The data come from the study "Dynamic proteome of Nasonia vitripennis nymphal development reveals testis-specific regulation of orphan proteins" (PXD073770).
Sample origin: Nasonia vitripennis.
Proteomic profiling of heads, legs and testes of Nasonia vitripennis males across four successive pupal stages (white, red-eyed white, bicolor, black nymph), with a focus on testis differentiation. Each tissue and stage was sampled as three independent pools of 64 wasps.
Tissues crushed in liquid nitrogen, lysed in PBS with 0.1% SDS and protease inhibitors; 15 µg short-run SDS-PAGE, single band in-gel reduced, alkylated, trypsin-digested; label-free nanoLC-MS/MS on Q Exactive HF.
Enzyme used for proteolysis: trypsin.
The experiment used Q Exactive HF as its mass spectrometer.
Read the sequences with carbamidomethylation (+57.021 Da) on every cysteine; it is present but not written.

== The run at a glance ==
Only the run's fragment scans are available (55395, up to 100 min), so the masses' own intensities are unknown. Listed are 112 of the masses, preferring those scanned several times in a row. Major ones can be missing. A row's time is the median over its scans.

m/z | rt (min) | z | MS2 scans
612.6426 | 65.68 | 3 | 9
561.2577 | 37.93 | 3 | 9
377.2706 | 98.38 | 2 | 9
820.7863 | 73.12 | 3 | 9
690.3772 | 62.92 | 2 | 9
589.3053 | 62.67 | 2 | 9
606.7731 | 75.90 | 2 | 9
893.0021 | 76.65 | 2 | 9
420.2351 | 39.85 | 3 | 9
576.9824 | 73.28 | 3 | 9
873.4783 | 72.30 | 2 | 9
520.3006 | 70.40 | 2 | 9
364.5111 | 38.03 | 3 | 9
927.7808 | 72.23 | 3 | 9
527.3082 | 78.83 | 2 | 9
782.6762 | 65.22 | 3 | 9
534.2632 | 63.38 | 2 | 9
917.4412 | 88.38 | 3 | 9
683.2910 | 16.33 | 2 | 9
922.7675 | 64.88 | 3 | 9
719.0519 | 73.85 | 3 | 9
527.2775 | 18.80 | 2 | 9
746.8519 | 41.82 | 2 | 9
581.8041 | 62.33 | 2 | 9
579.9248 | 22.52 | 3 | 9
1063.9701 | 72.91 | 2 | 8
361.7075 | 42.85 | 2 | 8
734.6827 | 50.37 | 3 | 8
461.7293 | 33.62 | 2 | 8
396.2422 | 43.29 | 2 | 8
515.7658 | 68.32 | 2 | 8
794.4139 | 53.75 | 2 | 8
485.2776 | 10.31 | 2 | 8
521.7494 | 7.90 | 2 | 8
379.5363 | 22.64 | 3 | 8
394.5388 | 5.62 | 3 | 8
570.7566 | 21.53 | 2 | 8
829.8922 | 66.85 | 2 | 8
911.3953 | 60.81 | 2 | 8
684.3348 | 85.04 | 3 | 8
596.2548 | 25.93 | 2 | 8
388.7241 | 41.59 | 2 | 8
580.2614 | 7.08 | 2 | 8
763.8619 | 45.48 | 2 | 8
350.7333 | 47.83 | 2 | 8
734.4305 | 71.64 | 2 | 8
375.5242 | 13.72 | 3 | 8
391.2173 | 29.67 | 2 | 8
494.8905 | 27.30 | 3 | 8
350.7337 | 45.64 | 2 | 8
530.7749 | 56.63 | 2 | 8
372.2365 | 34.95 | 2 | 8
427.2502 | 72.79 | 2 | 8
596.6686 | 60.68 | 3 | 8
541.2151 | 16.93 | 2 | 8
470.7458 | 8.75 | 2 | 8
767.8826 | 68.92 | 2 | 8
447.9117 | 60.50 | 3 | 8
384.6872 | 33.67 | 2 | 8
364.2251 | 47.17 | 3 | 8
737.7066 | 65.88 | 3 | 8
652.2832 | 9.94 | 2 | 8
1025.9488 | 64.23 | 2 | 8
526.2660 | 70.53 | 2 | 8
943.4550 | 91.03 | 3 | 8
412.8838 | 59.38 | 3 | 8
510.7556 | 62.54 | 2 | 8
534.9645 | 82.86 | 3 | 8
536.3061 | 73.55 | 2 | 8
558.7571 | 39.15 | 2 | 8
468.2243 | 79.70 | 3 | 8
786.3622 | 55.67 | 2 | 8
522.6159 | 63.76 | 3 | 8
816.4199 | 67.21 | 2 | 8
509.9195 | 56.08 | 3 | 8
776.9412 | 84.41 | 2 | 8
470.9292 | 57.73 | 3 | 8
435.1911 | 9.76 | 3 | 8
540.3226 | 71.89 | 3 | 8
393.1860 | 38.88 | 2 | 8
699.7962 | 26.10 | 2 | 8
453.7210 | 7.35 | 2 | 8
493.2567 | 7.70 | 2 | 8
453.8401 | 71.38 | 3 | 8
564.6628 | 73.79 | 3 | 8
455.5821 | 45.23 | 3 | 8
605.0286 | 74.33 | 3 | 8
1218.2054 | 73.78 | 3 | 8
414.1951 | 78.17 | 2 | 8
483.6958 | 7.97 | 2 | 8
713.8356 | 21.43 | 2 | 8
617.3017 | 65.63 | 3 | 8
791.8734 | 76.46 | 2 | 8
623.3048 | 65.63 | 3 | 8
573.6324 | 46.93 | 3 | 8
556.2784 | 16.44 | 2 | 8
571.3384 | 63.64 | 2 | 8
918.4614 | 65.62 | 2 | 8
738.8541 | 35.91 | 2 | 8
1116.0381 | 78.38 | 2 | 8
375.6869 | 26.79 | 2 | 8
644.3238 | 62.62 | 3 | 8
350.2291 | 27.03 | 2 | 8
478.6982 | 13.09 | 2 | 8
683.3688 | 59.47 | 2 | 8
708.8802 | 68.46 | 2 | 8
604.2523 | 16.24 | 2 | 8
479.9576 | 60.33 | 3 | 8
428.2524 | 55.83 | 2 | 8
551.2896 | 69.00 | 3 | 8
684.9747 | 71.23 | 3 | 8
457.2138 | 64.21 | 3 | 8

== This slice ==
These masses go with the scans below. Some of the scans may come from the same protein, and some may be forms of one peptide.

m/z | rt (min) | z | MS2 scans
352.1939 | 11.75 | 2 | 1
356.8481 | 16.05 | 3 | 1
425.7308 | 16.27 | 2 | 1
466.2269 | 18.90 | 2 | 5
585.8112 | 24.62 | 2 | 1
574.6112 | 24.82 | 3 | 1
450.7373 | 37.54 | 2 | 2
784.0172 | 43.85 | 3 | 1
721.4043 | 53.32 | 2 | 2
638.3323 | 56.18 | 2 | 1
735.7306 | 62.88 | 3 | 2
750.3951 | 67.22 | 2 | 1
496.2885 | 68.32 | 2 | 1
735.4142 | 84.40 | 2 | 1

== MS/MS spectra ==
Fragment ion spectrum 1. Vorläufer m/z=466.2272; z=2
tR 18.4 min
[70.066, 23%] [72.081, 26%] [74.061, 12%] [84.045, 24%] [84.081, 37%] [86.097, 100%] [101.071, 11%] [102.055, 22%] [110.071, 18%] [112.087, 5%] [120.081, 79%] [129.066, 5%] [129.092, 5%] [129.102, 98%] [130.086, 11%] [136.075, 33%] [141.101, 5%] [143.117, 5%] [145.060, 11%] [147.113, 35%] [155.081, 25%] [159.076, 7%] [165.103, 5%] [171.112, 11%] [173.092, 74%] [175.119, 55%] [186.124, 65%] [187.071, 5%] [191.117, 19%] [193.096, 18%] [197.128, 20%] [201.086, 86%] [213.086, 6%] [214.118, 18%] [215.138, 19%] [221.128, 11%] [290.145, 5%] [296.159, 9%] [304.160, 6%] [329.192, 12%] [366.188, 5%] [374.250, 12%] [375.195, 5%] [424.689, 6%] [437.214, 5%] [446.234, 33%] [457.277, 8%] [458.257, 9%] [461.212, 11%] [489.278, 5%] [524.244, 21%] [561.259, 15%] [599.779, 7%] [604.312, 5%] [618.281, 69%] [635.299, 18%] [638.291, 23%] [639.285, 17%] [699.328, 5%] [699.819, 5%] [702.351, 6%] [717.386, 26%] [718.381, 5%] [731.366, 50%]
Peptide call: AELGDAAER (prob. 99%)
Peak assignments: immonium E-H2O = 84.05, immonium L/I = 86.10, immonium E = 102.06, immonium R-NH3 = 112.09, a2 = 173.09, y1 = 175.12, b2 = 201.09, b3-H2O = 296.16, y2 = 304.16, y7²⁺ = 366.19, y3 = 375.20, y4 = 446.23, y5 = 561.26, y6 = 618.28, y7 = 731.37

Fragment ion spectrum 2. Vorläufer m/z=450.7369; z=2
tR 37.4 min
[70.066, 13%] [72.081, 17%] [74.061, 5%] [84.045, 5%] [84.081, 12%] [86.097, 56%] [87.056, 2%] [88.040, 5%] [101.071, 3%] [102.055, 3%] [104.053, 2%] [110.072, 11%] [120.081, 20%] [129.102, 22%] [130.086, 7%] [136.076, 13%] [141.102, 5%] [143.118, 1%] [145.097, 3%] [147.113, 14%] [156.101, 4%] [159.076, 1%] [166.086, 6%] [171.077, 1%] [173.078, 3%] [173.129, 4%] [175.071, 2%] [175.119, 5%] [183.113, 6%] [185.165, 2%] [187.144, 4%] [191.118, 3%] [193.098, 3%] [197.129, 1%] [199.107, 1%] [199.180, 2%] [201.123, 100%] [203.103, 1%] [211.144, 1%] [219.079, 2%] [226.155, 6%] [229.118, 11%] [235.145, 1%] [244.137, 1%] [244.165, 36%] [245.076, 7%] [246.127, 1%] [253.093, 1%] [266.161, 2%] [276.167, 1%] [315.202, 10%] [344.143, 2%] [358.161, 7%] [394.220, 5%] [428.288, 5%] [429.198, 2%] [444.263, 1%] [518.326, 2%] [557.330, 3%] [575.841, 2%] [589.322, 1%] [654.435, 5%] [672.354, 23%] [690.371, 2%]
Peptide call: DIDEIAPK (prob. 99%)
Peak assignments: immonium P = 70.07, immonium E-H2O = 84.05, immonium K-NH3 = 84.08, immonium L/I = 86.10, a1 = 88.04, immonium E = 102.06, y1-H2O = 129.10, y1-NH3 = 130.09, y1 = 147.11, a2 = 201.12, y2-H2O = 226.16, b2 = 229.12, y2 = 244.17, int DE = 245.08, y3 = 315.20, b3 = 344.14, int IDE = 358.16, y4 = 428.29, int DEIA = 429.20, y5 = 557.33, y6 = 672.35

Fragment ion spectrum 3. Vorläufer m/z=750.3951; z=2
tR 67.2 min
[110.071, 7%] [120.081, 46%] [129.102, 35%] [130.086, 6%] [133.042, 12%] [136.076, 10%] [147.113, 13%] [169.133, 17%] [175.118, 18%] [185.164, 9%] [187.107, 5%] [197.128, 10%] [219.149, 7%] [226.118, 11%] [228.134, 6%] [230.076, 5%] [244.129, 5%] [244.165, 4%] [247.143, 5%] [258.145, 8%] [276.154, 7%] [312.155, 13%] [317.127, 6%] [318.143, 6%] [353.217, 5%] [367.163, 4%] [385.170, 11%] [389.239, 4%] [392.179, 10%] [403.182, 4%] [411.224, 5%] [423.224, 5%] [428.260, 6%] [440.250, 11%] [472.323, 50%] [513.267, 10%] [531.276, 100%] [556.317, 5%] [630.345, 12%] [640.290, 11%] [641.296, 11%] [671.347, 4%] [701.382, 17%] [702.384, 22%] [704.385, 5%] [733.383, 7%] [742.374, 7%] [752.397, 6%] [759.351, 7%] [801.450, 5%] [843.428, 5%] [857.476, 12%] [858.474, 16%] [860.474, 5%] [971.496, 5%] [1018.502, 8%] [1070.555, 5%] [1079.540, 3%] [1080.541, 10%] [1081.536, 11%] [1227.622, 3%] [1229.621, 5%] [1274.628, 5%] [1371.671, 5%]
Peptide call: KPEDELWNVLEK (prob. 90%)
Peak assignments: y1-H2O = 129.10, y1-NH3 = 130.09, y1 = 147.11, y2-H2O = 258.15, y2 = 276.15, y3 = 389.24, y10 = 1274.63, y11 = 1371.67

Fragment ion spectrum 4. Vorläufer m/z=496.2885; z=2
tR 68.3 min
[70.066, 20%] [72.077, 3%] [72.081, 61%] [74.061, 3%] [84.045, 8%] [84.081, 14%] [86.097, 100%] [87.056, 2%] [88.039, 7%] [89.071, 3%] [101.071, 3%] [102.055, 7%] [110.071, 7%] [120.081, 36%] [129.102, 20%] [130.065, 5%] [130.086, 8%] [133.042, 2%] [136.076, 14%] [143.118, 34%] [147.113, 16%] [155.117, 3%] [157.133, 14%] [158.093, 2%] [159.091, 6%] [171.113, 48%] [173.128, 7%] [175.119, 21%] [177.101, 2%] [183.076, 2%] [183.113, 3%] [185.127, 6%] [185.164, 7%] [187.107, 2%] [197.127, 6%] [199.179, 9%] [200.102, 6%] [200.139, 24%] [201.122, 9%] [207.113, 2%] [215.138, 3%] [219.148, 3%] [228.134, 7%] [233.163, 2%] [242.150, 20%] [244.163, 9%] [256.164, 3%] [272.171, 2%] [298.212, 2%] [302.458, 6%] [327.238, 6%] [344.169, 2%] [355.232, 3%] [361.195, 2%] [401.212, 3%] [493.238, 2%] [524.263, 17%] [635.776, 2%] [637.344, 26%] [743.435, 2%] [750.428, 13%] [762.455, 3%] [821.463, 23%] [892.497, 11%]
Peptide call: VAALIYWR (prob. 99%)
Peak assignments: immonium V = 72.08, immonium L/I = 86.10, immonium Y = 136.08, a2 = 143.12, int AL-CO = 157.13, y1-NH3 = 158.09, immonium W = 159.09, b2 = 171.11, y1 = 175.12, int AL = 185.13, b3 = 242.15, int AAL = 256.16, int ALI = 298.21, a4 = 327.24, y2-NH3 = 344.17, b4 = 355.23, y2 = 361.20, y3 = 524.26, y4 = 637.34, y5 = 750.43, y6 = 821.46, y7 = 892.50

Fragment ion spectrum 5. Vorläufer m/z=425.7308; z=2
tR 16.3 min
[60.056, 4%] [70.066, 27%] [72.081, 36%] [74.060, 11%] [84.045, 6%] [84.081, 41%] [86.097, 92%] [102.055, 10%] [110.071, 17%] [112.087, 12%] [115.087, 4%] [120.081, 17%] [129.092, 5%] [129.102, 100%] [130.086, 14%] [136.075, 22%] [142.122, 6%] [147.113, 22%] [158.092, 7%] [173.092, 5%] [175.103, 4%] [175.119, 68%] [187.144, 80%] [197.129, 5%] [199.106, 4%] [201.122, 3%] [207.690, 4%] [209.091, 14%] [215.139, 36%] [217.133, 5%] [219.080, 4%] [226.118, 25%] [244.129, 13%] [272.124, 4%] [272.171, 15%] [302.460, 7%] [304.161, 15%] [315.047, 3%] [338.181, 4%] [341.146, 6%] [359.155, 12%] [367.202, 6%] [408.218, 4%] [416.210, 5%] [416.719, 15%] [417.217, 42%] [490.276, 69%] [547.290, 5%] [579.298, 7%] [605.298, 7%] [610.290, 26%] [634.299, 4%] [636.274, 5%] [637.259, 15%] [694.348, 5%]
Peptide call: RSFVGER (prob. 45%); RFSVGER (prob. 10%)
Peak assignments, taking the likeliest candidate: immonium V = 72.08, immonium E-H2O = 84.05, immonium E = 102.06, immonium R-NH3 = 112.09, immonium F = 120.08, y1-NH3 = 158.09, y1 = 175.12, y2 = 304.16, p-H2O²⁺ = 416.72, p-NH3²⁺ = 417.22, b4 = 490.28, y6 = 694.35

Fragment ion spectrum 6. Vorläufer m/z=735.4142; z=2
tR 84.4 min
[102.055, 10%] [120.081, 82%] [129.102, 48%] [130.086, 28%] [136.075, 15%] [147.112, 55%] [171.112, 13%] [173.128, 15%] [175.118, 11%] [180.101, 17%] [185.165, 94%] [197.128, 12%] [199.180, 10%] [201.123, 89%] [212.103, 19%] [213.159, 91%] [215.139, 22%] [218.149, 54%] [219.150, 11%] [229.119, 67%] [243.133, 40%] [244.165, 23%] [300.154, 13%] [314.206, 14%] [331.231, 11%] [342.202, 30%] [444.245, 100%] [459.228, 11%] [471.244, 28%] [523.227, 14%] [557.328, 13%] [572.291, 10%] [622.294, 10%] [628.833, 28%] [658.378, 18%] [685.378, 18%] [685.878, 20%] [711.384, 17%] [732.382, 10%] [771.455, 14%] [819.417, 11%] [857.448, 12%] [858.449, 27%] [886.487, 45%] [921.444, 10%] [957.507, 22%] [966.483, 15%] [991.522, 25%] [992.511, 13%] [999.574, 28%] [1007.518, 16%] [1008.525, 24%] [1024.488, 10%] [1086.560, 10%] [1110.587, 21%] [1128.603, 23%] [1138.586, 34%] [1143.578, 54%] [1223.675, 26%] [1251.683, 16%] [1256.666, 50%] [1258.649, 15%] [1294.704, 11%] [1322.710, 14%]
Peptide call: DILEIDLTLPAEK (prob. 90%)
Peak assignments: immonium E = 102.06, y1-H2O = 129.10, y1-NH3 = 130.09, y1 = 147.11, a2 = 201.12, b2 = 229.12, a3 = 314.21, b3 = 342.20, y4 = 444.25, b4 = 471.24, y5 = 557.33, y6 = 658.38, y7 = 771.46, y8 = 886.49, y9 = 999.57, y10 = 1128.60, y11-H2O = 1223.68

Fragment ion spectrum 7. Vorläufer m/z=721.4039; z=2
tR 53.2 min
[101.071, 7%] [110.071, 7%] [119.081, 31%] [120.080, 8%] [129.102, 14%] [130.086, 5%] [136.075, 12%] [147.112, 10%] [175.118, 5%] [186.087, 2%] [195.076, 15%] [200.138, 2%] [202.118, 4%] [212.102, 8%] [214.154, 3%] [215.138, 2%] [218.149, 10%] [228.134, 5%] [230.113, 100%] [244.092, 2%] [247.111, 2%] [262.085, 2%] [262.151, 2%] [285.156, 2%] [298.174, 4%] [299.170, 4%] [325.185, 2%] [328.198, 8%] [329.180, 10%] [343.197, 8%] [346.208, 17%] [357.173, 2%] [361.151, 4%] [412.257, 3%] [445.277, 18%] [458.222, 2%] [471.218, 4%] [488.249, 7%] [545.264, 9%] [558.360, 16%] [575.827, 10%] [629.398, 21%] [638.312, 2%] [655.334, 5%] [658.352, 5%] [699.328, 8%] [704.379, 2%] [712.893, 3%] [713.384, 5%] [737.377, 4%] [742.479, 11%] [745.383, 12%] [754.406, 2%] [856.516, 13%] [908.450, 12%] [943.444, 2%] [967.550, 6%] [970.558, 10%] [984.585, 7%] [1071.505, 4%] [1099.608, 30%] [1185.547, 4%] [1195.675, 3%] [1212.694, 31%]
Peptide call: TQIDQNLALVQAK (prob. 99%)
Peak assignments: immonium Q = 101.07, y1-H2O = 129.10, y1-NH3 = 130.09, y1 = 147.11, y2-H2O = 200.14, a2 = 202.12, b2-H2O = 212.10, y2 = 218.15, int NL = 228.13, b2 = 230.11, int DQ = 244.09, int NLA = 299.17, b3-H2O = 325.19, y3-H2O = 328.20, y3-NH3 = 329.18, b3 = 343.20, y3 = 346.21, int QID = 357.17, int NLAL = 412.26, y4 = 445.28, b4 = 458.22, int IDQN = 471.22, y5 = 558.36, y6 = 629.40, p-NH3²⁺ = 712.89, y7 = 742.48, y8 = 856.52, y9-NH3 = 967.55, y9 = 984.59, y10 = 1099.61, y11-NH3 = 1195.68, y11 = 1212.69

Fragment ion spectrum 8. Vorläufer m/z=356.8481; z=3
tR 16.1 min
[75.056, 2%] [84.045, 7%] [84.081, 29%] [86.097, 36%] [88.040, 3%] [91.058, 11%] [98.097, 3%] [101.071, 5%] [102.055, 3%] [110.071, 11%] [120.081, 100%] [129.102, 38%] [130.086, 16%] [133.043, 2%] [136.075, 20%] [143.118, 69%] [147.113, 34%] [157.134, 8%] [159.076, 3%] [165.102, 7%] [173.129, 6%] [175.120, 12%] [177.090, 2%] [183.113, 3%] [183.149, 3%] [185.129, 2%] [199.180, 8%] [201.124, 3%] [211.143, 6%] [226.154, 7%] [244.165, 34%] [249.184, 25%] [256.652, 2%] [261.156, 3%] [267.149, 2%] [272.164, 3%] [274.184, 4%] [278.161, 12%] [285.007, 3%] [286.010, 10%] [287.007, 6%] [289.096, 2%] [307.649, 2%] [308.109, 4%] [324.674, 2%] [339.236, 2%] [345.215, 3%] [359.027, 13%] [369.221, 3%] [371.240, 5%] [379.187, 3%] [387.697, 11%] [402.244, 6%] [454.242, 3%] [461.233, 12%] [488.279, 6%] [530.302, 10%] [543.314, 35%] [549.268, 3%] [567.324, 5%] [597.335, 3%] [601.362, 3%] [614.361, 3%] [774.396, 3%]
Peptide call: FFCQKPNK (prob. 98%)
Peak assignments: immonium Q-NH3 = 84.05, immonium K-NH3 = 84.08, immonium Q = 101.07, immonium F = 120.08, y1-H2O = 129.10, y1-NH3 = 130.09, immonium C(cam) = 133.04, y1 = 147.11, y2 = 261.16, a2 = 267.15, y6-NH3²⁺ = 379.19, y6²⁺ = 387.70, y7²⁺ = 461.23, y5-NH3 = 597.34, y5 = 614.36, y6 = 774.40

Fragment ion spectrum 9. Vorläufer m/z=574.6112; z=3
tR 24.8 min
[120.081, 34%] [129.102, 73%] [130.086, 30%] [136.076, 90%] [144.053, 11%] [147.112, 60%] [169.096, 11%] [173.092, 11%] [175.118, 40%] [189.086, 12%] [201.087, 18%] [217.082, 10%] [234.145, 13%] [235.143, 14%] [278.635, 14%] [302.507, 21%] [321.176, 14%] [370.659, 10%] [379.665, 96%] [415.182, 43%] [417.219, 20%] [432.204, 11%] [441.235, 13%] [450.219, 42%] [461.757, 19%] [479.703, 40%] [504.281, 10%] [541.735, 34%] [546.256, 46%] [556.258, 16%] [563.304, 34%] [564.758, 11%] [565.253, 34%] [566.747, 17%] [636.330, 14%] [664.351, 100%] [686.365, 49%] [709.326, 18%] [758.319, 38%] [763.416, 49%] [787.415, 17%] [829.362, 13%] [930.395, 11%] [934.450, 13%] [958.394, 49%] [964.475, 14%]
Peptide call: RFHDSDAEVTIESSK with an M+1 precursor (prob. 99%)
Peak assignments: immonium F = 120.08, y1-H2O = 129.10, y1-NH3 = 130.09, y1 = 147.11, int AE-CO = 173.09, int ES-CO = 189.09, int AE = 201.09, int ES = 217.08, y2 = 234.15, b4²⁺ = 278.64, y3 = 321.18, b6-H2O²⁺ = 370.66, b6²⁺ = 379.67, b7²⁺ = 415.18, y4-H2O = 432.20, b3 = 441.24, y4 = 450.22, b8²⁺ = 479.70, b4 = 556.26, y5 = 563.30, y6 = 664.35, y13²⁺ = 709.33, b6 = 758.32, y7 = 763.42, b7 = 829.36, b8 = 958.39

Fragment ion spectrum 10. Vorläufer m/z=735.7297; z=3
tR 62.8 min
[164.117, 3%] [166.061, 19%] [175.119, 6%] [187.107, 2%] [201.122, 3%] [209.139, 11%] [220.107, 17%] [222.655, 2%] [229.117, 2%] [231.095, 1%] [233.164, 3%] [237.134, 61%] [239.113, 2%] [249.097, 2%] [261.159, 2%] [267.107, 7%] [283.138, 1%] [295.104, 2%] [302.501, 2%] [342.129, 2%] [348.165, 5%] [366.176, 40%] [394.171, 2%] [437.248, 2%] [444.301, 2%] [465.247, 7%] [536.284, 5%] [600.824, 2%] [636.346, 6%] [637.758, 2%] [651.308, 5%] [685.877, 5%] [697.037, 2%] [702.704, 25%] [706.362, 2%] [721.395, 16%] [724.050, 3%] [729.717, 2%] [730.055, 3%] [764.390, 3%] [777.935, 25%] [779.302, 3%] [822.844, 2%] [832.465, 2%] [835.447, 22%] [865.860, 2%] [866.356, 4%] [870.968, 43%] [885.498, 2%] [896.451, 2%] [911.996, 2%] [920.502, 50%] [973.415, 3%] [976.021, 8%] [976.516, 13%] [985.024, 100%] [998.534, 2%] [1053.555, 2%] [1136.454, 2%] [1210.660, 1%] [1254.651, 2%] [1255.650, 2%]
Peptide call: VHEVADIAVANANAAVSELRR (prob. 99%)
Peak assignments: y1 = 175.12, int VS = 187.11, int EV-CO = 201.12, a2 = 209.14, y3²⁺ = 222.66, int EV = 229.12, b2 = 237.13, int HE-CO = 239.11, int HE-H2O = 249.10, int HE = 267.11, b3-H2O = 348.17, b3 = 366.18, a4 = 437.25, y3 = 444.30, b4 = 465.25, b5 = 536.28, y11²⁺ = 600.82, y12²⁺ = 636.35, b6 = 651.31, y13²⁺ = 685.88, y20³⁺ = 702.70, y14²⁺ = 721.40, p-H2O³⁺ = 729.72, p-NH3³⁺ = 730.06, b7 = 764.39, y15²⁺ = 777.94, y17²⁺ = 870.97, y18-NH3²⁺ = 912.00, y18²⁺ = 920.50, y19-H2O²⁺ = 976.02, y19-NH3²⁺ = 976.52, y19²⁺ = 985.02, y9-NH3 = 998.53, y20²⁺ = 1053.56, y12-NH3 = 1254.65, y12-NH3 13C = 1255.65

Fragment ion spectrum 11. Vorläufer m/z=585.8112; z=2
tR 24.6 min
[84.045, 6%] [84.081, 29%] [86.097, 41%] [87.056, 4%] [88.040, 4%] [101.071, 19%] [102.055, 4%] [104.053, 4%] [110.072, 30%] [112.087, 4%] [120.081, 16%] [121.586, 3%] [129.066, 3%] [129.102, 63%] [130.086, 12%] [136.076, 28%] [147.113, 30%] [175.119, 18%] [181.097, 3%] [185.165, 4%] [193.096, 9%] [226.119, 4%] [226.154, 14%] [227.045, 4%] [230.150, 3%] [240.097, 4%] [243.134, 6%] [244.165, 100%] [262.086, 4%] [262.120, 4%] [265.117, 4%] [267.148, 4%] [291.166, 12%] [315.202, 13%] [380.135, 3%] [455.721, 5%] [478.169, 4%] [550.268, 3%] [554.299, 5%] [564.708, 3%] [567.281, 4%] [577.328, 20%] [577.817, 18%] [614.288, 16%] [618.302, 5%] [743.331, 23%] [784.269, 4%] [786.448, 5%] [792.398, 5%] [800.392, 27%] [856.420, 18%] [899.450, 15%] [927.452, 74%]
Against scan 2, the neutral mass is about 270.15 Da heavier. Recurring here: scan 2's y1, y2 and y3. Moved by the same mass: that scan's b3 to 614.29 (b5 here).
Peptide call: NRDIDEIAPK (prob. 99%)
Peak assignments: immonium E-H2O = 84.05, immonium K-NH3 = 84.08, immonium L/I = 86.10, a1 = 87.06, immonium D = 88.04, immonium E = 102.06, immonium R-NH3 = 112.09, y1-H2O = 129.10, y1-NH3 = 130.09, y1 = 147.11, y2-H2O = 226.15, int EI = 243.13, y2 = 244.17, y3 = 315.20, b8-NH3²⁺ = 455.72, b5 = 614.29, b6 = 743.33, b7 = 856.42, b8 = 927.45

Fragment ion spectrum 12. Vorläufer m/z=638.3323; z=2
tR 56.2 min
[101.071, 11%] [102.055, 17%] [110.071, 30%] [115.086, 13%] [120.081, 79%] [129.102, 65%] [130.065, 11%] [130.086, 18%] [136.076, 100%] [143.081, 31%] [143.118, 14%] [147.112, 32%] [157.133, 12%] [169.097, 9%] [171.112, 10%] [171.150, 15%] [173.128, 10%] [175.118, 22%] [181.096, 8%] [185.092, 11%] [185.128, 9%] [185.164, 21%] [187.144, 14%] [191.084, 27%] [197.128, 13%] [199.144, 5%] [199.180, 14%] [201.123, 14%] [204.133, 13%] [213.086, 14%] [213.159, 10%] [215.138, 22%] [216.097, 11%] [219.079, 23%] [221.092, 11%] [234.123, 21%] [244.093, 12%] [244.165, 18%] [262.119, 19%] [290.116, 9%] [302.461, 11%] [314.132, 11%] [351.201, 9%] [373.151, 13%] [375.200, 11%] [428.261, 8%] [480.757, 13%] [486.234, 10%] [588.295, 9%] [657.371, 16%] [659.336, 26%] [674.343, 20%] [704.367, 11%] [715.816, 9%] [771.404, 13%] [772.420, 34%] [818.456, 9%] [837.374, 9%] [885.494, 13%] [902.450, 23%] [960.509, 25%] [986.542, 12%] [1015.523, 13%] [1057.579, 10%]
Peptide call: SMATILAENTPK (prob. 99%)
Peak assignments: immonium E = 102.06, y1-H2O = 129.10, y1-NH3 = 130.09, y1 = 147.11, a2 = 191.08, b2 = 219.08, y2 = 244.17, a3 = 262.12, b3 = 290.12, b4-H2O = 373.15, b5-H2O = 486.23, y5 = 588.30, y6 = 659.34, y7 = 772.42, y8 = 885.49, y9 = 986.54, y10 = 1057.58

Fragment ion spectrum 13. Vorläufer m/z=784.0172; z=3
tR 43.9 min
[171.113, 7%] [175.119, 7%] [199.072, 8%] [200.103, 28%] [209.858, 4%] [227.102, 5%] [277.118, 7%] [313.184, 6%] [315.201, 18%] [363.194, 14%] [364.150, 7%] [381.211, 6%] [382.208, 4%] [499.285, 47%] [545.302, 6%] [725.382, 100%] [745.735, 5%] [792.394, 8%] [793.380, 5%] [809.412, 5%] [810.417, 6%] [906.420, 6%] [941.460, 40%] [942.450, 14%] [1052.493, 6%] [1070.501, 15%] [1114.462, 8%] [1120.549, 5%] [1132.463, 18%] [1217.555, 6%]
Peptide call: AQLSGGETGDSEFESEPEPSPAK with an M+1 precursor (prob. 90%)
Peak assignments: b2 = 200.10, int EP = 227.10, int EF = 277.12, b3 = 313.18, y3 = 315.20, y7²⁺ = 363.19, int SEF = 364.15, b4-H2O = 382.21, y5 = 499.29, y7 = 725.38, y9 = 941.46, y10-H2O = 1052.49, y10 = 1070.50, b12-H2O = 1114.46, b12 = 1132.46, y11 = 1217.56

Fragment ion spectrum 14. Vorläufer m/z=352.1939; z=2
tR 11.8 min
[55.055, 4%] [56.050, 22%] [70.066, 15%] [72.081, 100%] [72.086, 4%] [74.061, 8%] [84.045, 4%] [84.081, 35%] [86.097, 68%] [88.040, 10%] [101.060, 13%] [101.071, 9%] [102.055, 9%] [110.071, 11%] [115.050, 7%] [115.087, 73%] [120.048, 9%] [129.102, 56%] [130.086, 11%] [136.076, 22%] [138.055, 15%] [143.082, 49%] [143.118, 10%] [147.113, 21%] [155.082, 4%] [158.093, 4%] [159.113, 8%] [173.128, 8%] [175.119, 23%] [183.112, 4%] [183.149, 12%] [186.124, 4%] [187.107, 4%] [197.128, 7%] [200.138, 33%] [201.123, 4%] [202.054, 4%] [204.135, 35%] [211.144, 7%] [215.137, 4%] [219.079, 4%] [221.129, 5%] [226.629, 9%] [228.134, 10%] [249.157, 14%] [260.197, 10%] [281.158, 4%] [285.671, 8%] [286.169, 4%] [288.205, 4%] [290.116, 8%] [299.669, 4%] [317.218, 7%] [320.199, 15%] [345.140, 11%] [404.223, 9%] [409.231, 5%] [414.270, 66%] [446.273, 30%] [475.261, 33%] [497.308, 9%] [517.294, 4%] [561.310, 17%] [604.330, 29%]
Peptide call: AAM[+15.9949]PLGK (prob. 99%)
Peak assignments: immonium P = 70.07, immonium K-NH3 = 84.08, immonium L/I = 86.10, a2 = 115.09, y1-H2O = 129.10, y1-NH3 = 130.09, b2 = 143.08, y1 = 147.11, y2-H2O = 186.12, y2-NH3 = 187.11, y2 = 204.14, y5-CH4SO²⁺ = 249.16, y5²⁺ = 281.16, b3 = 290.12, y3 = 317.22, y4 = 414.27, y5-CH4SO = 497.31, y5 = 561.31

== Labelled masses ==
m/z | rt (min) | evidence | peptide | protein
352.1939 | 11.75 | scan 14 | AAM[+15.9949]PLGK | Reticulon-like protein (A0A7M7T9Y5)
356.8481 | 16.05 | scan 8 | FFCQKPNK | Reticulon-like protein (A0A7M7T9Y5)
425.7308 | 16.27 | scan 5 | RSFVGER (only a guess) | -
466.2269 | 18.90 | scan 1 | AELGDAAER | Reticulon-like protein (A0A7M7T9Y5)
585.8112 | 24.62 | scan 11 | NRDIDEIAPK | Reticulon-like protein (A0A7M7T9Y5)
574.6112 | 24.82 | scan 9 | RFHDSDAEVTIESSK with an M+1 precursor | PWWP domain-containing protein (A0A7M7R188)
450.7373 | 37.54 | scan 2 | DIDEIAPK | Reticulon-like protein (A0A7M7T9Y5)
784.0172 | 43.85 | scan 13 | AQLSGGETGDSEFESEPEPSPAK with an M+1 precursor | Reticulon-like protein (A0A7M7T9Y5)
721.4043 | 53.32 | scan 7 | TQIDQNLALVQAK | Reticulon-like protein (A0A7M7T9Y5)
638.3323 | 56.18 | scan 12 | SMATILAENTPK | PWWP domain-containing protein (A0A7M7R188)
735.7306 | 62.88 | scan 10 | VHEVADIAVANANAAVSELRR | Reticulon-like protein (A0A7M7T9Y5)
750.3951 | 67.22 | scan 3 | KPEDELWNVLEK | Reticulon-like protein (A0A7M7T9Y5)
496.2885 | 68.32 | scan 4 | VAALIYWR | Reticulon-like protein (A0A7M7T9Y5)
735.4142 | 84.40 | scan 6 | DILEIDLTLPAEK | Reticulon-like protein (A0A7M7T9Y5)

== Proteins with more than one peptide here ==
- Scans 1, 2, 3, 4, 6, 7, 8, 10, 11, 13 and 14: 11 peptides of Reticulon-like protein (A0A7M7T9Y5). These scans cover residues 301-312, 373-395, 405-413, 415-432, 453-460, 523-556, 608-620 and 630-636 of its 644 residues.
- Scans 9 and 12: 2 peptides of PWWP domain-containing protein (A0A7M7R188). These scans cover residues 174-185 and 213-227 of its 560 residues.